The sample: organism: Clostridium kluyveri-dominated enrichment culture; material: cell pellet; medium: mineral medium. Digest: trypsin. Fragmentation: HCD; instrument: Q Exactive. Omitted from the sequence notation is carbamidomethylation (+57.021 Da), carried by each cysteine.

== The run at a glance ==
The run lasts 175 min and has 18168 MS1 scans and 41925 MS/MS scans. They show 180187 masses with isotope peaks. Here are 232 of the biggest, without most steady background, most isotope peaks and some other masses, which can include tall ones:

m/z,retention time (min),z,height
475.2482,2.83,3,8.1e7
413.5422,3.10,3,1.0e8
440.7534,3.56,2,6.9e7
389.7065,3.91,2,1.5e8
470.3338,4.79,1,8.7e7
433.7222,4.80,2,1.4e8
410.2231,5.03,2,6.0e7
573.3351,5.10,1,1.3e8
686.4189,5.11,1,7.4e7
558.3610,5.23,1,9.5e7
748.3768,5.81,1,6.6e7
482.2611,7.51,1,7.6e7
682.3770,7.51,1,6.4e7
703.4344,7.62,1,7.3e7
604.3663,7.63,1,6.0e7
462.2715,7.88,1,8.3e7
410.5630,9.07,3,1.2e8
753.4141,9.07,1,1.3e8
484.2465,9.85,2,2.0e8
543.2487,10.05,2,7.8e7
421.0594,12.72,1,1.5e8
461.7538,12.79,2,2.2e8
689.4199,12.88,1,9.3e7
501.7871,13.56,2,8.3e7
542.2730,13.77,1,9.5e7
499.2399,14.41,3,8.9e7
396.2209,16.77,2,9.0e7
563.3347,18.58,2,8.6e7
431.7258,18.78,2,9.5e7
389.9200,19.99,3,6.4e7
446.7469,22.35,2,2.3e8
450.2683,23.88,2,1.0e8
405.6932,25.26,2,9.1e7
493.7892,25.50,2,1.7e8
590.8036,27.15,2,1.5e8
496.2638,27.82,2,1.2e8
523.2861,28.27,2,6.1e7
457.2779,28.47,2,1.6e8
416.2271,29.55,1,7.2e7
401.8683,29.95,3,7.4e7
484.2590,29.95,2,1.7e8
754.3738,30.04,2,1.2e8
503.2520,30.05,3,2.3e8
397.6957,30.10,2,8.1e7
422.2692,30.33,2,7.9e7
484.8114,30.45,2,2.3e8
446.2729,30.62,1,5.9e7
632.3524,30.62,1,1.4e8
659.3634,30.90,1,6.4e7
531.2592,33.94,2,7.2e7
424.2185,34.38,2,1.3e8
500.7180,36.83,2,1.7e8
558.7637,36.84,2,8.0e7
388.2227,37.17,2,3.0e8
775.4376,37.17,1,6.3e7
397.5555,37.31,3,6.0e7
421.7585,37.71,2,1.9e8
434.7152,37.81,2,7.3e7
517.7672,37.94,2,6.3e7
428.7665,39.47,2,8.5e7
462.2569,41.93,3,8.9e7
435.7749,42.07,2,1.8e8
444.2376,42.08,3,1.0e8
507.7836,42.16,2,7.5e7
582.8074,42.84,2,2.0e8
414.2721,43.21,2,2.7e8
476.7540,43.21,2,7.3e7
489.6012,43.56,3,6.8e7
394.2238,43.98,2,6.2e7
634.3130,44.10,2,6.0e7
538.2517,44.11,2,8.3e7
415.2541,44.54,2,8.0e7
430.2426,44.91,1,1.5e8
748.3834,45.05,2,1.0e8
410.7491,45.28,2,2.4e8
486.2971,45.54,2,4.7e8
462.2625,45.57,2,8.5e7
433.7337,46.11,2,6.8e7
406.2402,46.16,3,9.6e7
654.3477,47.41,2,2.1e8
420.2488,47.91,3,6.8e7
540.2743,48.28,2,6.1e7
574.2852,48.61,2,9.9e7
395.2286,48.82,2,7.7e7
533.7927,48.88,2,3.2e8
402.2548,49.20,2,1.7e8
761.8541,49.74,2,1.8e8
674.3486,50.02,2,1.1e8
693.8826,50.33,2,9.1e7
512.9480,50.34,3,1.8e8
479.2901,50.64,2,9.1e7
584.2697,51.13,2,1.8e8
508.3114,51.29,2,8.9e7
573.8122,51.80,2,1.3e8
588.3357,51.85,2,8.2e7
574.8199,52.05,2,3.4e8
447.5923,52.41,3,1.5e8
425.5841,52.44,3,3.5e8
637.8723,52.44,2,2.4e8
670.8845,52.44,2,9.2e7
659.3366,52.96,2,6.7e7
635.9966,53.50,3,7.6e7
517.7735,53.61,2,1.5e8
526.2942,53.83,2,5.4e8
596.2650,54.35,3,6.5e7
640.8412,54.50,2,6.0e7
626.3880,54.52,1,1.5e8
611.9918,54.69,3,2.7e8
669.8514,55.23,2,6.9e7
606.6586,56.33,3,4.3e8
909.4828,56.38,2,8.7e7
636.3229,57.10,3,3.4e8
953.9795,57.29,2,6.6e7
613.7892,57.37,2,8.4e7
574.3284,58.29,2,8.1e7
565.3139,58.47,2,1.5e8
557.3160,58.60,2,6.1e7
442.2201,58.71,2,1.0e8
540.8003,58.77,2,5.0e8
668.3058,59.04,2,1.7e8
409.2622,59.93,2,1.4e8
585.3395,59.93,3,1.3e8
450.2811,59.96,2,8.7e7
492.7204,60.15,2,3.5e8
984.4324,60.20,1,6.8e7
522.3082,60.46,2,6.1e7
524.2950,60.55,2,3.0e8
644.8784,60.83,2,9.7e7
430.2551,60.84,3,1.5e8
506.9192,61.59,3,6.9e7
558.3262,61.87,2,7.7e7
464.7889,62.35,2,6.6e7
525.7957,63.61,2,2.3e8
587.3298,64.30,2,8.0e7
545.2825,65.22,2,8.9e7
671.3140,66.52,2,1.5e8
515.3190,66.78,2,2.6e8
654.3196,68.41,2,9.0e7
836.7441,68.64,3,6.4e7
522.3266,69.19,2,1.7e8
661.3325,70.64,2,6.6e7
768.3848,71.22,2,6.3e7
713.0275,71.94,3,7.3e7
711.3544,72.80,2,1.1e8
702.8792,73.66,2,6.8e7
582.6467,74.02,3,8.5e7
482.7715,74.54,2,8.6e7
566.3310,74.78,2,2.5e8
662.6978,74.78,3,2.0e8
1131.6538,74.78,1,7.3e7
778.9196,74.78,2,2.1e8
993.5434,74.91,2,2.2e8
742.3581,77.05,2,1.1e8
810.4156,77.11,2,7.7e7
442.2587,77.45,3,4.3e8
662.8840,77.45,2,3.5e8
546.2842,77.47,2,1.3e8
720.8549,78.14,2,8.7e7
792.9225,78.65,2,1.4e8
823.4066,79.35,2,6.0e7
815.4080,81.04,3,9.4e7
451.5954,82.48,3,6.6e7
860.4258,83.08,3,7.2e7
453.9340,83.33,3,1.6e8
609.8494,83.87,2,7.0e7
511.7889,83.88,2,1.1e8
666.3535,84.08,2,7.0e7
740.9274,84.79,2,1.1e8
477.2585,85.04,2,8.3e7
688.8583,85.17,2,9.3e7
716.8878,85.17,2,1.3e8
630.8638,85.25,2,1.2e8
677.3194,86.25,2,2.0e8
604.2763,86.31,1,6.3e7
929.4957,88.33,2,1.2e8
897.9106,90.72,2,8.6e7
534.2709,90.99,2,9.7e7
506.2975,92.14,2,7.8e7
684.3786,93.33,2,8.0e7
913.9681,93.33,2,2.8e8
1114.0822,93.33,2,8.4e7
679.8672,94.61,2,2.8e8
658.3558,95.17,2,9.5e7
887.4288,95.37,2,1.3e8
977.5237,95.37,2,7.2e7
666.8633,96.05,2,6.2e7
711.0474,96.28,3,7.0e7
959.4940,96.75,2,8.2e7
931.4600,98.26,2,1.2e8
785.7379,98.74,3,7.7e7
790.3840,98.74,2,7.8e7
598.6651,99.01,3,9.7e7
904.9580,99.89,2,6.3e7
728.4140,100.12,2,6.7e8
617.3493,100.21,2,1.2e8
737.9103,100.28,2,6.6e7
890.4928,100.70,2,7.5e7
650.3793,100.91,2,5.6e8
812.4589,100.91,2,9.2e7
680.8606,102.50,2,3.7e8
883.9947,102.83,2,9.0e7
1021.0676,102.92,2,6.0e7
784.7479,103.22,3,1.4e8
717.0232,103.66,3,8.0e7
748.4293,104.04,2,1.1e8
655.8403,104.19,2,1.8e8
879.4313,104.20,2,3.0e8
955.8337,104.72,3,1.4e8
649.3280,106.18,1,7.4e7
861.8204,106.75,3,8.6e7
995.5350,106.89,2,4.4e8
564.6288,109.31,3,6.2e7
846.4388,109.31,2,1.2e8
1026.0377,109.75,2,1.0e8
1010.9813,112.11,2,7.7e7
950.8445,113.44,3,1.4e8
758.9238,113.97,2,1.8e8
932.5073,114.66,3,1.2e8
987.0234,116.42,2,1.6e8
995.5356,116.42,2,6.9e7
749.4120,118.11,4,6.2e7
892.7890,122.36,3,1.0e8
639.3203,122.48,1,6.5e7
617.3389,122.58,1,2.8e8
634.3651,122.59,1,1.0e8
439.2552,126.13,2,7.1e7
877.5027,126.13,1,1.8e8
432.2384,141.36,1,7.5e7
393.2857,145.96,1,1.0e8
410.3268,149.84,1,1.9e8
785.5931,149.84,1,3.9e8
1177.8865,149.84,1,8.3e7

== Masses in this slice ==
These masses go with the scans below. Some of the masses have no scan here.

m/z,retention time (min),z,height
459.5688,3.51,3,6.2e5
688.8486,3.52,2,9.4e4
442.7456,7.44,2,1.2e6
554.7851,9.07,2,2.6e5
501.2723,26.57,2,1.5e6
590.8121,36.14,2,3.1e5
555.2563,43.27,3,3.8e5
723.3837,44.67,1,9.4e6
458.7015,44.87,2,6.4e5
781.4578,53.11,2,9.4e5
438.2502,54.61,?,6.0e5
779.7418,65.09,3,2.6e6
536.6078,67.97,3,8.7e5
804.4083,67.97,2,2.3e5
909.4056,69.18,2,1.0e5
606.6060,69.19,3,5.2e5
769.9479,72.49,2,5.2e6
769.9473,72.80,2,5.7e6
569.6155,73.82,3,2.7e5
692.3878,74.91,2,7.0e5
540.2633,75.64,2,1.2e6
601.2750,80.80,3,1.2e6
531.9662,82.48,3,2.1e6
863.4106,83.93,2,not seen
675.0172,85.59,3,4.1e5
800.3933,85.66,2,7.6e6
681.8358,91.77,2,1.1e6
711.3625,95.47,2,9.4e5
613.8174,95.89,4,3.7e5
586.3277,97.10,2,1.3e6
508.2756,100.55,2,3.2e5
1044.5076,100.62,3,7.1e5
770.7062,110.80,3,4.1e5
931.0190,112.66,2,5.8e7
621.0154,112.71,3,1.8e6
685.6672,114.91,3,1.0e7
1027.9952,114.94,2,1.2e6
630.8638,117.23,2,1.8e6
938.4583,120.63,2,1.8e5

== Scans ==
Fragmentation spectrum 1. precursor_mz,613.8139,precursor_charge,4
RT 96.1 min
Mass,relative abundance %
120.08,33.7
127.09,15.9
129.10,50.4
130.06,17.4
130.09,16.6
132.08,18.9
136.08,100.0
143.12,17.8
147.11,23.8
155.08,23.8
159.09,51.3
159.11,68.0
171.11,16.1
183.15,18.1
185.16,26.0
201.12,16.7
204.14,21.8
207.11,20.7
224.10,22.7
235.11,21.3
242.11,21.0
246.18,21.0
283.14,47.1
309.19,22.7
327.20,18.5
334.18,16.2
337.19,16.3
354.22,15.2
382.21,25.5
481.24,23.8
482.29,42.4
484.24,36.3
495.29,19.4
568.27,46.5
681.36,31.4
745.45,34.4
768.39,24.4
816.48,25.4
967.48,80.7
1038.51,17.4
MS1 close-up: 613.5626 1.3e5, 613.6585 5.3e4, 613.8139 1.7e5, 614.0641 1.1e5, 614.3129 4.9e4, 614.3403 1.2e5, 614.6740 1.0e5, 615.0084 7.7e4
Fragment assignments: 147.11 = y1 +K | 204.14 = y2 +G | 481.24 = y5 +GGY | 568.27 = y6 +S | 681.36 = y7 +L | 129.10 = y1-H2O | 130.09 = y1-NH3 | 201.12 = a2 | 327.20 = LVN internal | 136.08 = immonium Y | 159.09 = immonium W
Possible peptides:
1. IDKHNTEVYLVNTGWLSGGYGK via the M+1 peak | tentative

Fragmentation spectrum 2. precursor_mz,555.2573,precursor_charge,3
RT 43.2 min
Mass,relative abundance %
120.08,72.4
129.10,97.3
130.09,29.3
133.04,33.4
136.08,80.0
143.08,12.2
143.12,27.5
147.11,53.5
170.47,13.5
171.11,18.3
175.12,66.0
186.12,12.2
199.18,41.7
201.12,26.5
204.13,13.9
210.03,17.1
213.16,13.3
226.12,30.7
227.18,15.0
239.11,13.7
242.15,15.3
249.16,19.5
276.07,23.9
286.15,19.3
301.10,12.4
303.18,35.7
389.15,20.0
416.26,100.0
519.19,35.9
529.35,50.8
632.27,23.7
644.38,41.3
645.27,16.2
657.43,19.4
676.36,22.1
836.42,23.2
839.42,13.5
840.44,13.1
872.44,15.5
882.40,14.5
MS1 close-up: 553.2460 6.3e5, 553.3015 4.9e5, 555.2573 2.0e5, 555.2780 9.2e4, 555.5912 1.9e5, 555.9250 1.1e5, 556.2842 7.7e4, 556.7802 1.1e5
Fragment assignments: 175.12 = y1 +R | 303.18 = y2 +Q | 416.26 = y3 +I | 529.35 = y4 +I | 644.38 = y5 +D | 519.19 = b4 | 632.27 = b5 +I | 286.15 = y2-NH3 | 226.12 = b2-H2O | 389.15 = CDI internal | 133.04 = immonium C(cam)
Possible peptides:
1. DKCDICNNDIIQR | firm

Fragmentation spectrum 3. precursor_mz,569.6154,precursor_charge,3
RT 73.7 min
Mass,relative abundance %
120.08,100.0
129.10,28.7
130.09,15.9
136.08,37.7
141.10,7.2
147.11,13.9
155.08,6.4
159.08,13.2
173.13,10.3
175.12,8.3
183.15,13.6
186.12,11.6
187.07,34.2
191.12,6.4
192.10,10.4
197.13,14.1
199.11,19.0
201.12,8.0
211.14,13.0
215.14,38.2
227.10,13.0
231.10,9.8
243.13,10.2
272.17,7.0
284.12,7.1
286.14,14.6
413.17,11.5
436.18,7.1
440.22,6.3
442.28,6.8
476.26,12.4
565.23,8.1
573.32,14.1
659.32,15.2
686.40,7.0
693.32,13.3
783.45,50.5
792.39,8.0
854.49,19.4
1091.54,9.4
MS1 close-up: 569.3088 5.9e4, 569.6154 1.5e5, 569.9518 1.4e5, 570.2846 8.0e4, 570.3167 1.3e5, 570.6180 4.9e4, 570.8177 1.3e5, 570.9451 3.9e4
Fragment assignments: 147.11 = y1 +K | 436.18 = y3 +CE | 565.23 = y4 +E | 693.32 = y5 +K | 792.39 = y6 +V | 1091.54 = y9 +GEL | 659.32 = y11++ +PE | 243.13 = b2 +EL | 129.10 = y1-H2O | 130.09 = y1-NH3 | 215.14 = a2 | 284.12 = PEG internal | 413.17 = PEGE internal | 120.08 = immonium F
Possible peptides:
1. ELFPEGELVKECEK | firm

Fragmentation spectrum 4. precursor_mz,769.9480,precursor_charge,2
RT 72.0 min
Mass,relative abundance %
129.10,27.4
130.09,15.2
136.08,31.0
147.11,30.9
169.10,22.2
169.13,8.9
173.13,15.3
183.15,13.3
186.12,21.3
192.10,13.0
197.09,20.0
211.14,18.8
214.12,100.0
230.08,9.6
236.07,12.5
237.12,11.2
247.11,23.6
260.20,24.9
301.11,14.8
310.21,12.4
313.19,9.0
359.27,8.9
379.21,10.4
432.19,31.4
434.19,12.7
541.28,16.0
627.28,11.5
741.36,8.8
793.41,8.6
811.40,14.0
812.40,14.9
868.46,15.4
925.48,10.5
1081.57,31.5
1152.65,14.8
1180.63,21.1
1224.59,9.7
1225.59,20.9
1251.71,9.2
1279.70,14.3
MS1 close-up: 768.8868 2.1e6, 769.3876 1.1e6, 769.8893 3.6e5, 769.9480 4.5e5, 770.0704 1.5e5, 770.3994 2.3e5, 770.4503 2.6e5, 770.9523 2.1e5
Fragment assignments: 147.11 = y1 +K | 260.20 = y2 +L | 359.27 = y3 +V | 868.46 = b8 | 1081.57 = b10 +VN | 541.28 = b10++ | 1180.63 = b11 +V | 1279.70 = b12 +V | 129.10 = y1-H2O | 130.09 = y1-NH3 | 173.13 = a2 | 1251.71 = a12 | 313.19 = VNV internal
Possible peptides:
1. TVGIRPEDVNVVLK | good

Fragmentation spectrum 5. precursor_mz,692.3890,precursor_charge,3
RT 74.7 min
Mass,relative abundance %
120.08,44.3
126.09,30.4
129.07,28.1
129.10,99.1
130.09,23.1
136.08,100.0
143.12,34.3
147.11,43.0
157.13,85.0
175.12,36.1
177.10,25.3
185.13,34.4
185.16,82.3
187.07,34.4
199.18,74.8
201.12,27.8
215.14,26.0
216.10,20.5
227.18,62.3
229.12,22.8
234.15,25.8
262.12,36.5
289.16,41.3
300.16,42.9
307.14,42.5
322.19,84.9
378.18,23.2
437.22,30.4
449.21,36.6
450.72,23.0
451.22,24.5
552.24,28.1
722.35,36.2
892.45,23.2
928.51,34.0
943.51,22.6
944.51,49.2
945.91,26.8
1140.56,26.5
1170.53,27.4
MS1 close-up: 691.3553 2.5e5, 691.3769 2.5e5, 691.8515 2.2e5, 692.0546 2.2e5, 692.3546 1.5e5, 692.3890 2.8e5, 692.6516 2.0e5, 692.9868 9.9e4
Fragment assignments: 147.11 = y1 +K | 234.15 = y2 +S | 129.07 = b2 +GA | 129.10 = y1-H2O | 130.09 = y1-NH3 | 136.08 = immonium Y
Possible peptides:
1. GAGEIVNKPIKEAVAYSISK via the M+1 peak | speculative

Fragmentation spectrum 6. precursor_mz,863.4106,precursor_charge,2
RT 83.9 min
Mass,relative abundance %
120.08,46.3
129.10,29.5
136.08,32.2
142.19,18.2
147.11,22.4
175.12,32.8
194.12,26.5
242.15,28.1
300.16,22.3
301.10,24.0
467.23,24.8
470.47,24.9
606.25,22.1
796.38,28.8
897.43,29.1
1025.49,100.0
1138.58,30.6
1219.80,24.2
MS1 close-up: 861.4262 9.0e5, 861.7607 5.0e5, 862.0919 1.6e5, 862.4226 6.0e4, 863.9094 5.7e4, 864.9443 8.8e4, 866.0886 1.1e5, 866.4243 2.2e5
Fragment assignments: 175.12 = y1 +R | 467.23 = y3 +EY | 796.38 = y6 +TID | 897.43 = y7 +T | 1025.49 = y9 +GA | 1138.58 = y10 +I | 300.16 = b3 +GEI | 242.15 = IQ internal | 136.08 = immonium Y
Possible peptides:
1. GEIQCIGATTIDEYR | firm

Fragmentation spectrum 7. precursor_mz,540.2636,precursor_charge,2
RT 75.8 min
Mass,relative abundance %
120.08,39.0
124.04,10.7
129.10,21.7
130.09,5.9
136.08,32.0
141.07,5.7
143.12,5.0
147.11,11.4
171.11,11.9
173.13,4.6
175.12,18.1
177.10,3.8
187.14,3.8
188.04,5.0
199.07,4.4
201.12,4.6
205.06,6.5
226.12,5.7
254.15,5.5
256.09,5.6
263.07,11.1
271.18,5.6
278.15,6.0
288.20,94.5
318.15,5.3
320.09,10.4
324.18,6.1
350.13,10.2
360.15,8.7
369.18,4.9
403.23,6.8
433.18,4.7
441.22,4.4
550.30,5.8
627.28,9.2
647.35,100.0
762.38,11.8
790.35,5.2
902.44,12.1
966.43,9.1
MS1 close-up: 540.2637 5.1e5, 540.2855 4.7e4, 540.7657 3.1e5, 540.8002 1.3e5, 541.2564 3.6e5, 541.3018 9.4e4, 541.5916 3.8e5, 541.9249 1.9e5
Fragment assignments: 175.12 = y1 +R | 288.20 = y2 +I | 403.23 = y3 +D | 550.30 = y4 +F | 647.35 = y5 +P | 324.18 = y5++ | 762.38 = y6 +D | 966.43 = y8 +GM[Oxidation] | 171.11 = b2 +LG | 318.15 = b3 +M[Oxidation] | 433.18 = b4 +D | 271.18 = y2-NH3 | 902.44 = y8-CH4SO | 254.15 = b3-CH4SO | 369.18 = b4-CH4SO | 143.12 = a2 | 205.06 = GM[Oxidation] internal | 263.07 = M[Oxidation]D internal | 320.09 = GM[Oxidation]D internal | 360.15 = DPF internal | 120.08 = immonium F
Possible peptides:
1. LGM[Oxidation]DPFDIR | firm

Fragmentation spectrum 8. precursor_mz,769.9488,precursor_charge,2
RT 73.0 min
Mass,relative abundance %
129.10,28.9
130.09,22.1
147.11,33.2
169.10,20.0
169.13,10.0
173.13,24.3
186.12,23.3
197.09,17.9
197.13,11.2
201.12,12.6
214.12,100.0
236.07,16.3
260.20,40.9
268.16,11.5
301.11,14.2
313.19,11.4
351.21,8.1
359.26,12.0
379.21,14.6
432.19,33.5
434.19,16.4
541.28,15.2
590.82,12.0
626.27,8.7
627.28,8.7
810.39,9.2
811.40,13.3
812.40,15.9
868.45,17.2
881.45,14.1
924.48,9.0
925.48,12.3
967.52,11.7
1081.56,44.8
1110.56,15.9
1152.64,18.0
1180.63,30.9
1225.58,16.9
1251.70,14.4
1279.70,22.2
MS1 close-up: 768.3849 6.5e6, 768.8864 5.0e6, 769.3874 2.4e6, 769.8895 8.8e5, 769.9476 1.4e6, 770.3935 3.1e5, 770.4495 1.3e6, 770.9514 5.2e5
The same precursor as scan 4. Shared peaks include that scan's b8, b10, b10++, b11, b12, y1, y2 and y3.
Fragment assignments: 147.11 = y1 +K | 260.20 = y2 +L | 359.26 = y3 +V | 201.12 = b2 +TV | 868.45 = b8 | 967.52 = b9 +V | 1081.56 = b10 +N | 541.28 = b10++ | 1180.63 = b11 +V | 590.82 = b11++ | 1279.70 = b12 +V | 129.10 = y1-H2O | 130.09 = y1-NH3 | 173.13 = a2 | 1152.64 = a11 | 1251.70 = a12 | 313.19 = VNV internal
Possible peptides:
1. TVGIRPEDVNVVLK | firm

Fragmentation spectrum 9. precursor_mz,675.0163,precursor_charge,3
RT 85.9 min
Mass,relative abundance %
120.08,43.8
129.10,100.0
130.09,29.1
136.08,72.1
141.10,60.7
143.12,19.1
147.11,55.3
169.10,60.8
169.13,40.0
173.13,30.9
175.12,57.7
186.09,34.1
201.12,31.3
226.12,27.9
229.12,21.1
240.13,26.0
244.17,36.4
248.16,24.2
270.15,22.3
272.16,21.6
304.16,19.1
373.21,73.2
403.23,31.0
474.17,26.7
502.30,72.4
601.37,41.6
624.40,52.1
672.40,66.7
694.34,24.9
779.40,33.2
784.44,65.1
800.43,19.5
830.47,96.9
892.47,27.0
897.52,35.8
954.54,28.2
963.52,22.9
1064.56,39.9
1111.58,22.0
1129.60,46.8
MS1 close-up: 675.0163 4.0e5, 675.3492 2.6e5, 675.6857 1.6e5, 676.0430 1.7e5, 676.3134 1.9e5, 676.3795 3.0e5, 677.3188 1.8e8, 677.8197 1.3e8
Fragment assignments: 147.11 = y1 +K | 373.21 = y3 +PE | 779.40 = y6 +DKY | 892.47 = y7 +I | 963.52 = y8 +A | 1064.56 = y9 +T | 169.10 = b2 +AP | 240.13 = b3 +A | 129.10 = y1-H2O | 130.09 = y1-NH3 | 141.10 = a2 | 270.15 = PAT internal | 272.16 = ATV internal | 136.08 = immonium Y
Possible peptides:
1. APATVYENLTAIDKYPEK | good

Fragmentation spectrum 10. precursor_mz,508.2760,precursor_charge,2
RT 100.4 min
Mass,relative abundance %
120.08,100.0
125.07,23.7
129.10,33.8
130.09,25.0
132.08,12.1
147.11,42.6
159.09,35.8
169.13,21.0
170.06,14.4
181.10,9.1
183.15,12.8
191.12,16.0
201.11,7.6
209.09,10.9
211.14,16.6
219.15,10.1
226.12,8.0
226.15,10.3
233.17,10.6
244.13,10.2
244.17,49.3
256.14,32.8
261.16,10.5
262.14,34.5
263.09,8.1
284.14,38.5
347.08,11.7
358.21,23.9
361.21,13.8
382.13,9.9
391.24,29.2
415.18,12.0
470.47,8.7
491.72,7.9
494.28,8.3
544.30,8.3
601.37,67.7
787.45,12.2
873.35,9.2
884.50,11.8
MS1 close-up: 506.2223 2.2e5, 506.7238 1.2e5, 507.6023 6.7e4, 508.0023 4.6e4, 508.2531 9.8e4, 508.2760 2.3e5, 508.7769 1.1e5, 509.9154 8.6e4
Fragment assignments: 147.11 = y1 +K | 244.17 = y2 +P | 391.24 = y3 +F | 601.37 = y5 +PI | 787.45 = y6 +W | 884.50 = y7 +P | 415.18 = b3 +MPW | 129.10 = y1-H2O | 130.09 = y1-NH3 | 226.15 = y2-H2O | 201.11 = a2 | 183.15 = PI-CO internal | 211.14 = PI internal | 233.17 = IF-CO internal | 256.14 = PW-CO internal | 261.16 = IF internal | 284.14 = PW internal | 358.21 = PIF internal | 494.28 = PWPI internal | 544.30 = WPIF internal | 120.08 = immonium F | 159.09 = immonium W
Possible peptides:
1. MPWPIFPK | firm

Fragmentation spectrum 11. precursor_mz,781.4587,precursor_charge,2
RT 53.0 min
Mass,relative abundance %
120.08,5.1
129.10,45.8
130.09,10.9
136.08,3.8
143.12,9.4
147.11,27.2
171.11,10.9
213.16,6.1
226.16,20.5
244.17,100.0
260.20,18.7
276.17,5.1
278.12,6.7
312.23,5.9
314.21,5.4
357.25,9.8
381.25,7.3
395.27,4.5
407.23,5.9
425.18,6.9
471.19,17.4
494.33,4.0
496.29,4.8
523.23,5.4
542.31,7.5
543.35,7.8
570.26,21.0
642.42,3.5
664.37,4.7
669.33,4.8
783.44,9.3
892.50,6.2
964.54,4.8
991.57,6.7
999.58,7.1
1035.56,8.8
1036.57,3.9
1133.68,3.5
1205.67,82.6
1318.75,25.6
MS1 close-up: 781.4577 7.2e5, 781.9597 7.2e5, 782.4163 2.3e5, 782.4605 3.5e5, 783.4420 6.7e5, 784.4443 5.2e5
Fragment assignments: 147.11 = y1 +K | 244.17 = y2 +P | 357.25 = y3 +I | 171.11 = b2 +VA | 542.31 = b6 | 892.50 = b10 | 991.57 = b11 +V | 496.29 = b11++ | 1205.67 = b13 +VD | 1318.75 = b14 +I | 129.10 = y1-H2O | 130.09 = y1-NH3 | 226.16 = y2-H2O | 143.12 = a2 | 395.27 = PVVV internal
Possible peptides:
1. VAASGRPGPVVVDIPK | good

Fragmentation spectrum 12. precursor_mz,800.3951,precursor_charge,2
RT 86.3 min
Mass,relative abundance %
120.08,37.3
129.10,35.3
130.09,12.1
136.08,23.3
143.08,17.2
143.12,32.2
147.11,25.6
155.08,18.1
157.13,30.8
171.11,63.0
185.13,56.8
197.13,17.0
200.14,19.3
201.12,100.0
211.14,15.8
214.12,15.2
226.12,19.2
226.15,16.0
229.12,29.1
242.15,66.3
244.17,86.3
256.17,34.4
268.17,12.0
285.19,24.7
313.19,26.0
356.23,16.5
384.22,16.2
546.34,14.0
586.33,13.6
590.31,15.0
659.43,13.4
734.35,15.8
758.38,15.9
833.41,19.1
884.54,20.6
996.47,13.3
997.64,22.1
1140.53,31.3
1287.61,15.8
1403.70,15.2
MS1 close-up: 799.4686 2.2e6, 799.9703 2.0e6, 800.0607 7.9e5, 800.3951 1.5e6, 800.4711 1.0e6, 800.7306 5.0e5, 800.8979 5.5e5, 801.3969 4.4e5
Fragment assignments: 147.11 = y1 +K | 590.31 = y6 | 833.41 = y8 +GW | 1140.53 = y11 +GSY | 1287.61 = y12 +F | 171.11 = b2 +VA | 242.15 = b3 +A | 313.19 = b4 +A | 129.10 = y1-H2O | 130.09 = y1-NH3 | 758.38 = y7-H2O | 143.12 = a2 | 285.19 = a4 | 214.12 = AAA internal | 120.08 = immonium F | 136.08 = immonium Y
Possible peptides:
1. VAAAFGSYGWSGEAVK | firm

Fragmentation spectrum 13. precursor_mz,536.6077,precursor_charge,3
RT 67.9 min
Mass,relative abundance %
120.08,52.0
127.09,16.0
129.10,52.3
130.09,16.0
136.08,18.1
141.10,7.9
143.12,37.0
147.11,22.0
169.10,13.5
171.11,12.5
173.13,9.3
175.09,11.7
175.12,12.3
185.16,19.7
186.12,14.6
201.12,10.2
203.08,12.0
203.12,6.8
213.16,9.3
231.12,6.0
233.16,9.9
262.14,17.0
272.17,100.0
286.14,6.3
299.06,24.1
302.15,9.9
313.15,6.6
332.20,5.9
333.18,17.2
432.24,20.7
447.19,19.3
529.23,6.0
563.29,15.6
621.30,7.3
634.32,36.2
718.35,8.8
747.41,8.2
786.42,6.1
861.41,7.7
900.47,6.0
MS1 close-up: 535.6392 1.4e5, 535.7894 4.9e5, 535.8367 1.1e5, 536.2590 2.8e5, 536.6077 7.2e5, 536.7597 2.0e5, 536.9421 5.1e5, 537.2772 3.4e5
Fragment assignments: 147.11 = y1 +K | 262.14 = y2 +D | 333.18 = y3 +A | 432.24 = y4 +V | 563.29 = y5 +M | 634.32 = y6 +A | 747.41 = y7 +I | 186.12 = b2 +GK | 861.41 = b8 | 129.10 = y1-H2O | 130.09 = y1-NH3 | 169.10 = b2-NH3 | 286.14 = VAD internal | 302.15 = AMV internal | 313.15 = PTN internal | 332.20 = FIA internal | 529.23 = PTNSE internal | 120.08 = immonium F
Possible peptides:
1. GKPTNSEFIAMVADK | firm

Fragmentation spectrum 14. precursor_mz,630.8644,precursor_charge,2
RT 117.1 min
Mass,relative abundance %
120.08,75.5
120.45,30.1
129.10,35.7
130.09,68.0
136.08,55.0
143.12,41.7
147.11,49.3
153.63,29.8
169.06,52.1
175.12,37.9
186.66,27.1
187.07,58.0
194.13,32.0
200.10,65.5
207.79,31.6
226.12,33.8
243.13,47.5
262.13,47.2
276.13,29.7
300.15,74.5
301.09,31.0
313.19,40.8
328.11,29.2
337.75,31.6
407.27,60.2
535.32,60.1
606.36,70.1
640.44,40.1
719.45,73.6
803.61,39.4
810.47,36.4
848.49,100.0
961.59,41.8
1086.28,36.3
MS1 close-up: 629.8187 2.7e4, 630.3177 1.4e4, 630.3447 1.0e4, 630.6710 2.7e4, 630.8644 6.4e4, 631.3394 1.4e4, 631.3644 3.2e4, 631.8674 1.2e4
Fragment assignments: 147.11 = y1 +K | 407.27 = y3 +FL | 535.32 = y4 +Q | 606.36 = y5 +A | 719.45 = y6 +L | 848.49 = y7 +E | 961.59 = y8 +L | 187.07 = b2 +EG | 300.15 = b3 +L | 129.10 = y1-H2O | 130.09 = y1-NH3 | 169.06 = b2-H2O | 200.10 = AQ internal | 243.13 = LE internal | 276.13 = QF internal | 313.19 = LAQ internal | 120.08 = immonium F
Possible peptides:
1. EGLLELAQFLK | firm

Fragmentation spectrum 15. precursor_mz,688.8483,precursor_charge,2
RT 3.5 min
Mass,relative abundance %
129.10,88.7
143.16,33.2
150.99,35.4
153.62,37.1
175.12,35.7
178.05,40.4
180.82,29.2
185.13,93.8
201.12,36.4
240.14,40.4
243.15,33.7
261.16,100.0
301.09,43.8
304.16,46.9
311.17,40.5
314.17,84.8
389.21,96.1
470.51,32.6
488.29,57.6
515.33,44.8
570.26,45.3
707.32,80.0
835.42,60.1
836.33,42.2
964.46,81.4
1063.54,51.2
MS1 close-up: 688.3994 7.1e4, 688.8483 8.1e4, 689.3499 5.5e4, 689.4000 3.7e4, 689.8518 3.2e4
Fragment assignments: 175.12 = y1 +R | 304.16 = y2 +E | 570.26 = y4 +HE | 707.32 = y5 +H | 835.42 = y6 +K | 964.46 = y7 +E | 1063.54 = y8 +V | 185.13 = b2 +IA | 314.17 = b3 +E
Possible peptides:
1. IAEVEKHHEER | firm

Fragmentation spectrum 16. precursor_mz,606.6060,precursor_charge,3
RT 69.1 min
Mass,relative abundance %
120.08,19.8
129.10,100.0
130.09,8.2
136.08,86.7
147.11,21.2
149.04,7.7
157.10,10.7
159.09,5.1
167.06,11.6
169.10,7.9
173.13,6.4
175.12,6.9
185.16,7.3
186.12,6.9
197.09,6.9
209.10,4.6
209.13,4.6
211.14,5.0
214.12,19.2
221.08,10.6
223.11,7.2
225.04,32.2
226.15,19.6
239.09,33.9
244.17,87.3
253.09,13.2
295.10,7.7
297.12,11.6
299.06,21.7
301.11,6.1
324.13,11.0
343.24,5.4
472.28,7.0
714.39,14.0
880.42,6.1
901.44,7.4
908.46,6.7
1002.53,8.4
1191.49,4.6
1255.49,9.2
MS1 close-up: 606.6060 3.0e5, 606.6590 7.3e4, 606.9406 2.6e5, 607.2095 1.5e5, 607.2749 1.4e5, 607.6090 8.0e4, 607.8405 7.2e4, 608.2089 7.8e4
Fragment assignments: 147.11 = y1 +K | 244.17 = y2 +P | 343.24 = y3 +V | 472.28 = y4 +E | 901.44 = y7 +HYE | 157.10 = b2 +GV | 130.09 = y1-NH3 | 226.15 = y2-H2O | 129.10 = a2 | 253.09 = DH internal | 120.08 = immonium F | 136.08 = immonium Y
Possible peptides:
1. GVYSM[Oxidation]TFDHYEEVPK | good

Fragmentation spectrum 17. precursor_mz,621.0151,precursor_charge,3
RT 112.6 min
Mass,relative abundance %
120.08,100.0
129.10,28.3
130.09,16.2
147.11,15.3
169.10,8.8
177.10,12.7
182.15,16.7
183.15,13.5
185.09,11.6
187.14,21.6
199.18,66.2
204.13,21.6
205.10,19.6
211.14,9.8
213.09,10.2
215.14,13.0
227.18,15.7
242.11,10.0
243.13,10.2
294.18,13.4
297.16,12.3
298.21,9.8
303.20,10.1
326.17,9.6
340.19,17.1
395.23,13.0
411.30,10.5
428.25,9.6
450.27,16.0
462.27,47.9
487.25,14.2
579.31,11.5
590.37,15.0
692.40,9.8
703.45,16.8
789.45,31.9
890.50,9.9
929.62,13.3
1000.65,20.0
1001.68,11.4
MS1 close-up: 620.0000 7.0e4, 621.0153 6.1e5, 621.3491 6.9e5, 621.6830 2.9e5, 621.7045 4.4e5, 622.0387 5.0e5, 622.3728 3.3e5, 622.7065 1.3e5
Fragment assignments: 147.11 = y1 +K | 204.13 = y2 +G | 303.20 = y3 +V | 450.27 = y4 +F | 579.31 = y5 +E | 692.40 = y6 +L | 789.45 = y7 +P | 395.23 = y7++ | 890.50 = y8 +T | 227.18 = b2 +LI | 129.10 = y1-H2O | 130.09 = y1-NH3 | 199.18 = a2 | 183.15 = PL-CO internal | 211.14 = PL internal | 215.14 = LE-CO internal | 243.13 = LE internal | 340.19 = PLE internal | 487.25 = PLEF internal | 120.08 = immonium F
Possible peptides:
1. LIGVSALSTETPLEFVGK | firm

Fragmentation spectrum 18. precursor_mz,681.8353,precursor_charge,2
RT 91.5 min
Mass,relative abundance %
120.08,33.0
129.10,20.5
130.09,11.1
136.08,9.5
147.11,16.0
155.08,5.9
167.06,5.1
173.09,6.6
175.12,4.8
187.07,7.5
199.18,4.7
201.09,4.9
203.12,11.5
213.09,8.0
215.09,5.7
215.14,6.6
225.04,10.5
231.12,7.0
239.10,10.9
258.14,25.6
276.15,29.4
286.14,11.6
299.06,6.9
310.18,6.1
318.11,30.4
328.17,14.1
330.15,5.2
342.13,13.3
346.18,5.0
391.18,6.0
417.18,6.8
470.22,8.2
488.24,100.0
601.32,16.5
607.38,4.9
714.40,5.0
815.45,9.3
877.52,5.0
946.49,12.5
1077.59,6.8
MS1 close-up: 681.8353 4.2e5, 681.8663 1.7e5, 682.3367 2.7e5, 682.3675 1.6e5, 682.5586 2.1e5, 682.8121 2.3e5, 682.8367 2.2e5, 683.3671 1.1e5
Fragment assignments: 147.11 = y1 +K | 276.15 = y2 +E | 391.18 = y3 +D | 488.24 = y4 +P | 601.32 = y5 +I | 714.40 = y6 +L | 815.45 = y7 +T | 946.49 = y8 +M | 187.07 = b2 +AD | 318.11 = b3 +M | 417.18 = b4 +V | 129.10 = y1-H2O | 130.09 = y1-NH3 | 258.14 = y2-H2O | 470.22 = y4-H2O | 203.12 = MV-CO internal | 213.09 = PD internal | 215.14 = TL internal | 231.12 = MV internal | 328.17 = MTL-H2O internal | 342.13 = PDE internal | 346.18 = MTL internal
Possible peptides:
1. ADMVMTLIPDEK | firm

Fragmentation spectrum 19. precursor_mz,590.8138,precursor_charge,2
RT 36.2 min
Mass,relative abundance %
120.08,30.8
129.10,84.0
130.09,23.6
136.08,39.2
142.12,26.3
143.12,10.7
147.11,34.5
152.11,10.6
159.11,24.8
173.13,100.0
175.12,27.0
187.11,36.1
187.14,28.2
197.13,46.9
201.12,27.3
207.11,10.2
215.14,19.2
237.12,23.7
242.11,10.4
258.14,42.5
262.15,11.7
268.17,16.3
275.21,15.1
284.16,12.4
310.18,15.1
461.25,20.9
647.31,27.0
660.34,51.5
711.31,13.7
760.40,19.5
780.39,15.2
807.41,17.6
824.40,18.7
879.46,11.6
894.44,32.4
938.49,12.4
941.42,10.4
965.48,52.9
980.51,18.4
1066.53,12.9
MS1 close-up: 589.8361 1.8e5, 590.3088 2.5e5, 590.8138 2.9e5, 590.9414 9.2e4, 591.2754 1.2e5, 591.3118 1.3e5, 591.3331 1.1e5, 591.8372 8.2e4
Fragment assignments: 147.11 = y1 +K | 275.21 = y2 +K | 780.39 = y6 | 879.46 = y7 +V | 980.51 = y8 +T | 201.12 = b2 +SL | 129.10 = y1-H2O | 130.09 = y1-NH3 | 284.16 = b3-H2O | 173.13 = a2 | 120.08 = immonium F
Possible peptides:
1. SLTVENFDKK | firm

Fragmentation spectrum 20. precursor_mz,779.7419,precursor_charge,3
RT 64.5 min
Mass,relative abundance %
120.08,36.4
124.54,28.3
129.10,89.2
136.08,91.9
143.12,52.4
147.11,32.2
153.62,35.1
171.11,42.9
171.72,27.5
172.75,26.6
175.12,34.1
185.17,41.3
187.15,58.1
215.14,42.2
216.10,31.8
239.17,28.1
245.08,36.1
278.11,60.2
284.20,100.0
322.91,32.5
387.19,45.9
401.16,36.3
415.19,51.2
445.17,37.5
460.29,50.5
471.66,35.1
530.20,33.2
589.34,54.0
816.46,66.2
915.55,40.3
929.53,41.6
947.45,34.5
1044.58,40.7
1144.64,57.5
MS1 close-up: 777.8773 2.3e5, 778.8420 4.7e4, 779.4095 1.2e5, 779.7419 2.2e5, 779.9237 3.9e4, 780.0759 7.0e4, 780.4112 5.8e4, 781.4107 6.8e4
Fragment assignments: 147.11 = y1 +K | 460.29 = y4 +NAK | 589.34 = y5 +E | 816.46 = y7 +QV | 929.53 = y8 +I | 1144.64 = y10 +SQ | 171.11 = b2 +LG | 284.20 = b3 +I | 129.10 = y1-H2O | 143.12 = a2 | 136.08 = immonium Y
Possible peptides:
1. LGIVYNTSETNSQIQVENAKK via the M+1 peak | good

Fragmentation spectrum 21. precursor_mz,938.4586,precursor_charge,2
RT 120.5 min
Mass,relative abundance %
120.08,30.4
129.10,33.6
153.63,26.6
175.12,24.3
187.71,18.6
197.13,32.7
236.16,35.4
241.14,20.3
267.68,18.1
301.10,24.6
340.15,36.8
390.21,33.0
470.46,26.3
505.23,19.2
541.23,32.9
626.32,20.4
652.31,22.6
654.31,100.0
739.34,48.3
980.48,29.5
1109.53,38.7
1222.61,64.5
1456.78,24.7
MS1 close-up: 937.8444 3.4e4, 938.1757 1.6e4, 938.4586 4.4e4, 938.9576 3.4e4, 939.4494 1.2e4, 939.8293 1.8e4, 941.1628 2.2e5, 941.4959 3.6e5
Fragment assignments: 175.12 = y1 +R | 390.21 = y3 +SQ | 505.23 = y4 +D | 652.31 = y5 +F | 739.34 = y6 +S | 980.48 = y8 +QL | 1109.53 = y9 +E | 1222.61 = y10 +L | 340.15 = b3 +[Gln->pyro-Glu]-QID | 541.23 = b5 +SN | 654.31 = b6 +I | 197.13 = a2 | 626.32 = a6 | 120.08 = immonium F
Possible peptides:
1. [Gln->pyro-Glu]-QIDSNILEQLSFDSQR | firm

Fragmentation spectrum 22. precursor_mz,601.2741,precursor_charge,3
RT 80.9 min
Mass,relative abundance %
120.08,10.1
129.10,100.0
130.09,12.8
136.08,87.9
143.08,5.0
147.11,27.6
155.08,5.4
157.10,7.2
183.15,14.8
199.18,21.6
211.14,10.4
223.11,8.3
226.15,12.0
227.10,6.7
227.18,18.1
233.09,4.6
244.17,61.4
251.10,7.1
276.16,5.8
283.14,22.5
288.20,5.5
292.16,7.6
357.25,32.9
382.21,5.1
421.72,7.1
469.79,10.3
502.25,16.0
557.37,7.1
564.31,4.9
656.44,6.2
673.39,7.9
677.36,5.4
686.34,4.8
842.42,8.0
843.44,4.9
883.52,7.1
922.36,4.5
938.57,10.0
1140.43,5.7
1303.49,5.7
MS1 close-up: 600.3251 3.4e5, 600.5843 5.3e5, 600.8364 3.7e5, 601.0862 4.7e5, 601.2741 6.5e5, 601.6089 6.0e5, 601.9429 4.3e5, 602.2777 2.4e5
Relative to scan 16, the neutral mass is about 16.00 Da lighter. Shared peaks include that scan's b2, y1 and y2.
Fragment assignments: 147.11 = y1 +K | 244.17 = y2 +P | 157.10 = b2 +GV | 130.09 = y1-NH3 | 226.15 = y2-H2O | 129.10 = a2 | 292.16 = a3 | 223.11 = YS-CO internal | 233.09 = YS-H2O internal | 251.10 = YS internal | 120.08 = immonium F | 136.08 = immonium Y
Possible peptides:
1. GVYSMTFDHYEEVPK | tentative

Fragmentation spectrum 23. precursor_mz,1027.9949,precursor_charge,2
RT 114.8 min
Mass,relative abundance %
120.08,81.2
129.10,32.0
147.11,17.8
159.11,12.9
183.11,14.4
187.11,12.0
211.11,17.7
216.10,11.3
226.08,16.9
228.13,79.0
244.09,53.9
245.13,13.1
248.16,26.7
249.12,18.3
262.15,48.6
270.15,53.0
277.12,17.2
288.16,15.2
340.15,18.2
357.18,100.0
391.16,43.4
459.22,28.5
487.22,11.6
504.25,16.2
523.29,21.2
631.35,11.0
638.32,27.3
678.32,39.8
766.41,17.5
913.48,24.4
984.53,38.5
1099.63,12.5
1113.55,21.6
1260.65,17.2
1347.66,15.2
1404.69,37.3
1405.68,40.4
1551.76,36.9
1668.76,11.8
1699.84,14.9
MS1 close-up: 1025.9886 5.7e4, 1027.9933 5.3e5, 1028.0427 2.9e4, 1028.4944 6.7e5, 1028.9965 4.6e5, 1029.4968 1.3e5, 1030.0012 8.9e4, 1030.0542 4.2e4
Fragment assignments: 147.11 = y1 +K | 248.16 = y2 +T | 523.29 = y4 +QF | 638.32 = y5 +D | 766.41 = y6 +K | 913.48 = y7 +F | 984.53 = y8 +A | 1113.55 = y9 +E | 1260.65 = y10 +F | 1347.66 = y11 +S | 1404.69 = y12 +G | 1551.76 = y13 +F | 228.13 = b2 +IN | 357.18 = b3 +E | 504.25 = b4 +F | 129.10 = y1-H2O | 211.11 = b2-NH3 | 340.15 = b3-NH3 | 487.22 = b4-NH3 | 216.10 = NE-CO internal | 226.08 = NE-H2O internal | 244.09 = NE internal | 249.12 = FT internal | 277.12 = EF internal | 391.16 = NEF internal | 120.08 = immonium F | 1405.68 = y12 13C
Possible peptides:
1. INEFFGSFEAFKDQFTK | firm

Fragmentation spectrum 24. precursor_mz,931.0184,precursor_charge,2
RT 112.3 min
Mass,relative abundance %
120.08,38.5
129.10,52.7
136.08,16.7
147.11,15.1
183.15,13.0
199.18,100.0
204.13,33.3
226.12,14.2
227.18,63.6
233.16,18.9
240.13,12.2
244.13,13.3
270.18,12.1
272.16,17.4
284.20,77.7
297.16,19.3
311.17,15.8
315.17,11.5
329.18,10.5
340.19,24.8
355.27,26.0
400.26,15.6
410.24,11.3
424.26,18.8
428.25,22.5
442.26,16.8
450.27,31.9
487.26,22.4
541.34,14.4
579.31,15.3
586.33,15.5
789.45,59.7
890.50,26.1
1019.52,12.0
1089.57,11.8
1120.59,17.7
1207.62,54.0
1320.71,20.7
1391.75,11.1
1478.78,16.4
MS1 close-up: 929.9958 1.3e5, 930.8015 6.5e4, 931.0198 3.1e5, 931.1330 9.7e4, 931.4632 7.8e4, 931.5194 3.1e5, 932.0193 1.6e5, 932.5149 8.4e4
The same neutral mass as scan 17, in a different charge state and at about the same time. Recurring here: that scan's b2, y1, y2, y4, y5, y7 and y8.
Fragment assignments: 147.11 = y1 +K | 204.13 = y2 +G | 450.27 = y4 +FV | 579.31 = y5 +E | 789.45 = y7 +PL | 890.50 = y8 +T | 1120.59 = y10 +TE | 1207.62 = y11 +S | 1320.71 = y12 +L | 1391.75 = y13 +A | 1478.78 = y14 +S | 227.18 = b2 +LI | 284.20 = b3 +G | 541.34 = b6 +VSA | 129.10 = y1-H2O | 199.18 = a2 | 226.12 = GVS-H2O internal | 244.13 = GVS internal | 270.18 = IGV internal | 272.16 = SAL internal | 315.17 = GVSA internal | 340.19 = PLE internal | 487.26 = PLEF internal | 586.33 = PLEFV internal | 120.08 = immonium F
Possible peptides:
1. LIGVSALSTETPLEFVGK | firm

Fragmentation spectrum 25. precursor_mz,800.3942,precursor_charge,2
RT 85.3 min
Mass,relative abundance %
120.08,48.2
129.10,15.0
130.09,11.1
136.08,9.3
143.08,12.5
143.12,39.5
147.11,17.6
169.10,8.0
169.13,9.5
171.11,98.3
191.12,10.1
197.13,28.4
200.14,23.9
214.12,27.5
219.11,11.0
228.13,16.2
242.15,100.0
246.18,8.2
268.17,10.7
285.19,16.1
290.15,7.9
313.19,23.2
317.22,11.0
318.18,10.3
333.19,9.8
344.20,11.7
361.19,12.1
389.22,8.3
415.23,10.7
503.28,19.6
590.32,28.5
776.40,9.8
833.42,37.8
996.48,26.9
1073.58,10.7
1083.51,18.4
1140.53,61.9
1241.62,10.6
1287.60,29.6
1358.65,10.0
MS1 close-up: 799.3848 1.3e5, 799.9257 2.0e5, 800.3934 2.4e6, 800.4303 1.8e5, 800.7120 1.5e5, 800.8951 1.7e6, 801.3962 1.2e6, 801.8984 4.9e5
Same precursor as scan 12. Recurring here: that scan's b2, b3, b4, y1, y6, y8, y11 and y12.
Fragment assignments: 147.11 = y1 +K | 246.18 = y2 +V | 317.22 = y3 +A | 503.28 = y5 +GE | 590.32 = y6 +S | 776.40 = y7 +W | 833.42 = y8 +G | 996.48 = y9 +Y | 1083.51 = y10 +S | 1140.53 = y11 +G | 1287.60 = y12 +F | 1358.65 = y13 +A | 171.11 = b2 +VA | 242.15 = b3 +A | 313.19 = b4 +A | 129.10 = y1-H2O | 130.09 = y1-NH3 | 143.12 = a2 | 285.19 = a4 | 143.08 = AA internal | 191.12 = AF-CO internal | 214.12 = AAA internal | 219.11 = AF internal | 290.15 = AAF internal | 361.19 = AAAF internal | 120.08 = immonium F | 136.08 = immonium Y
Possible peptides:
1. VAAAFGSYGWSGEAVK | firm

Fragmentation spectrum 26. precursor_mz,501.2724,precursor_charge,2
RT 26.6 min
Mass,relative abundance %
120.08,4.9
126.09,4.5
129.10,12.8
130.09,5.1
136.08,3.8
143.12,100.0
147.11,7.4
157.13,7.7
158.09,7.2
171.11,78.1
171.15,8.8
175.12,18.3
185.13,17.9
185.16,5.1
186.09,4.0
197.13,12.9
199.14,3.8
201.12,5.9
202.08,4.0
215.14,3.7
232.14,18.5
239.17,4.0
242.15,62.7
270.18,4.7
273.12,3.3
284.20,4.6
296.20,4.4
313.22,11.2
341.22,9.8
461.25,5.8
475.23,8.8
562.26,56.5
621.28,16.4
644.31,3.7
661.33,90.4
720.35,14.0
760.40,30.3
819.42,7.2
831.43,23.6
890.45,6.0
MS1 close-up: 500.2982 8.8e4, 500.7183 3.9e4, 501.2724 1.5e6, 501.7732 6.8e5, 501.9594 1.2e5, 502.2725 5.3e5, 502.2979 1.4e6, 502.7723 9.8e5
Fragment assignments: 175.12 = y1 +R | 232.14 = y2 +G | 475.23 = y4 +NE | 562.26 = y5 +S | 661.33 = y6 +V | 760.40 = y7 +V | 831.43 = y8 +A | 171.11 = b2 +GL | 242.15 = b3 +A | 341.22 = b4 +V | 158.09 = y1-NH3 | 273.12 = y5-NH3++ | 644.31 = y6-NH3 | 143.12 = a2 | 313.22 = a4 | 157.13 = LA-CO internal | 171.15 = VV-CO internal | 185.13 = LA internal | 199.14 = VV internal | 202.08 = SN internal | 270.18 = AVV internal | 284.20 = LAV internal
Possible peptides:
1. GLAVVSNEGR | firm

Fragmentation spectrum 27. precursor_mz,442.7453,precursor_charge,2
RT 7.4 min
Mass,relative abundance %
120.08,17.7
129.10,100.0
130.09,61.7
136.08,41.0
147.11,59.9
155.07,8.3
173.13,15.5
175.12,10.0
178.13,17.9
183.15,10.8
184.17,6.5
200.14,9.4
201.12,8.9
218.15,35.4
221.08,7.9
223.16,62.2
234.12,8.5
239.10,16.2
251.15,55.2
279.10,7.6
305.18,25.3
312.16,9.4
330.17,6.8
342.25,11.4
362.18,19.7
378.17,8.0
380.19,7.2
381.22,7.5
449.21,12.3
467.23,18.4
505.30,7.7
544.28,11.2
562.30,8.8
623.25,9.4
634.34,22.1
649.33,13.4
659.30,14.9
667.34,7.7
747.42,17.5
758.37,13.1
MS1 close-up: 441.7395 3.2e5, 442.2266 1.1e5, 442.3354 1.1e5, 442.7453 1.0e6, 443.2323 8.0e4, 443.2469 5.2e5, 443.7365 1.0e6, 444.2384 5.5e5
Fragment assignments: 147.11 = y1 +K | 218.15 = y2 +A | 305.18 = y3 +S | 505.30 = y5 +SI | 634.34 = y6 +E | 747.42 = y7 +L | 251.15 = b2 +HL | 380.19 = b3 +E | 467.23 = b4 +S | 667.34 = b6 +IS | 129.10 = y1-H2O | 130.09 = y1-NH3 | 200.14 = y2-H2O | 201.12 = y2-NH3 | 362.18 = b3-H2O | 449.21 = b4-H2O | 562.30 = b5-H2O | 649.33 = b6-H2O | 223.16 = a2 | 312.16 = LES-H2O internal | 330.17 = LES internal
Possible peptides:
1. HLESISAK | firm

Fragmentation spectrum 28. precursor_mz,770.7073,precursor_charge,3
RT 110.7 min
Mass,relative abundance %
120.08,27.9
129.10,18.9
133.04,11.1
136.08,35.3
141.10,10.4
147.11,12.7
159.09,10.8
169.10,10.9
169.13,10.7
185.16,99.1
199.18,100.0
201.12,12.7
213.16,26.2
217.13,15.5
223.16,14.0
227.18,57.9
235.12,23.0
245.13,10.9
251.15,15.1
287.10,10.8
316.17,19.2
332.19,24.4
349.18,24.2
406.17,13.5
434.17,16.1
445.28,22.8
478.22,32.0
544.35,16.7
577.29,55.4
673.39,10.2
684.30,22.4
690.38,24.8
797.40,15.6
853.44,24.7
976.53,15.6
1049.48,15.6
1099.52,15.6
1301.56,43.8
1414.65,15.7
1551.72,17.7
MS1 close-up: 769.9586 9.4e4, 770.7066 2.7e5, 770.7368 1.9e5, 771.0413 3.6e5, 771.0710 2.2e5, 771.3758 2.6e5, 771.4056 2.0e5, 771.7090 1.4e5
Fragment assignments: 349.18 = y3 +SSR | 478.22 = y4 +E | 577.29 = y5 +V | 690.38 = y6 +I | 853.44 = y7 +Y | 1099.52 = y9 +MD | 1301.56 = y11 +SD | 1414.65 = y12 +I | 1551.72 = y13 +H | 1049.48 = y18++ | 213.16 = b2 +VL | 245.13 = y2-NH3 | 185.16 = a2 | 201.12 = IS internal | 223.16 = IH-CO internal | 251.15 = IH internal | 287.10 = GDN internal | 434.17 = GDNF internal | 120.08 = immonium F | 136.08 = immonium Y
Possible peptides:
1. VLGDNFIHISDMDYIVESSR | firm

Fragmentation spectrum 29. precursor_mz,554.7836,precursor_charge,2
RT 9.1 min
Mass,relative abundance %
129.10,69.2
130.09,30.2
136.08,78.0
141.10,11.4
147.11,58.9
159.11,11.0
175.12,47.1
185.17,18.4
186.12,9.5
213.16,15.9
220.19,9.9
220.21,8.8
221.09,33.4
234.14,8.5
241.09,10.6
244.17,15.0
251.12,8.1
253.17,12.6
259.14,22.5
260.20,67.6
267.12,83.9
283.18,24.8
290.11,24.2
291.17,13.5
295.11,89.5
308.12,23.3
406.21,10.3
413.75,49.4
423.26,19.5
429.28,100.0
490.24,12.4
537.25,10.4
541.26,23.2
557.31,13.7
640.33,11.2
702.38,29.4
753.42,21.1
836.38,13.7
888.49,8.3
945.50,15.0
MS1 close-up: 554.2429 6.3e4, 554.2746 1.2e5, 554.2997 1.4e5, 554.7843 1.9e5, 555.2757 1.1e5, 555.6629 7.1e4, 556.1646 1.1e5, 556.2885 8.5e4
Fragment assignments: 147.11 = y1 +K | 429.28 = y4 +PGK | 702.38 = y7 +SAD | 888.49 = y9 +SV | 945.50 = y10 +G | 221.09 = b2 +YG | 308.12 = b3 +S | 129.10 = y1-H2O | 130.09 = y1-NH3 | 290.11 = b3-H2O | 283.18 = PGK internal | 136.08 = immonium Y
Possible peptides:
1. YGSVSADPGKK | good

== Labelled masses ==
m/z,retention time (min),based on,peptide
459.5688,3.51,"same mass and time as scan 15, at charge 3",IAEVEKHHEER
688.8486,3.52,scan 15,IAEVEKHHEER
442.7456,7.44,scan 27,HLESISAK
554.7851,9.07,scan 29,YGSVSADPGKK
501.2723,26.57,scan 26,GLAVVSNEGR
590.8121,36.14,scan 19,SLTVENFDKK
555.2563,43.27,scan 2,DKCDICNNDIIQR
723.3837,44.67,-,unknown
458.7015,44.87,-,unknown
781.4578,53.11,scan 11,VAASGRPGPVVVDIPK
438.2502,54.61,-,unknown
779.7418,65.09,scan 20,LGIVYNTSETNSQIQVENAKK via the M+1 peak
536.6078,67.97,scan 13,GKPTNSEFIAMVADK
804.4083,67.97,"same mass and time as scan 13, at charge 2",GKPTNSEFIAMVADK
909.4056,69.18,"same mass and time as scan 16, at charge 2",GVYSM[Oxidation]TFDHYEEVPK
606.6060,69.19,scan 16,GVYSM[Oxidation]TFDHYEEVPK
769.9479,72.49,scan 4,TVGIRPEDVNVVLK
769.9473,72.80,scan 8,TVGIRPEDVNVVLK
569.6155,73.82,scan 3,ELFPEGELVKECEK
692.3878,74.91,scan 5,GAGEIVNKPIKEAVAYSISK via the M+1 peak (only a guess)
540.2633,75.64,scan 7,LGM[Oxidation]DPFDIR
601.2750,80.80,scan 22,GVYSMTFDHYEEVPK (uncertain)
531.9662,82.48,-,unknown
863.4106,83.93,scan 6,GEIQCIGATTIDEYR
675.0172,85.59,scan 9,APATVYENLTAIDKYPEK
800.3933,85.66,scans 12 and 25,VAAAFGSYGWSGEAVK
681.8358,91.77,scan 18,ADMVMTLIPDEK
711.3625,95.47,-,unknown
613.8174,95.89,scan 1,IDKHNTEVYLVNTGWLSGGYGK via the M+1 peak (uncertain)
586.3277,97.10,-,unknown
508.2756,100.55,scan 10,MPWPIFPK
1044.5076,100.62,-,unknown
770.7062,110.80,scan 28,VLGDNFIHISDMDYIVESSR
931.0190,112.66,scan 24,LIGVSALSTETPLEFVGK
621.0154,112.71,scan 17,LIGVSALSTETPLEFVGK
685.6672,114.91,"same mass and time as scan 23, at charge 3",INEFFGSFEAFKDQFTK
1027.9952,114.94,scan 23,INEFFGSFEAFKDQFTK
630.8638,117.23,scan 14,EGLLELAQFLK
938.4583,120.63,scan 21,[Gln->pyro-Glu]-QIDSNILEQLSFDSQR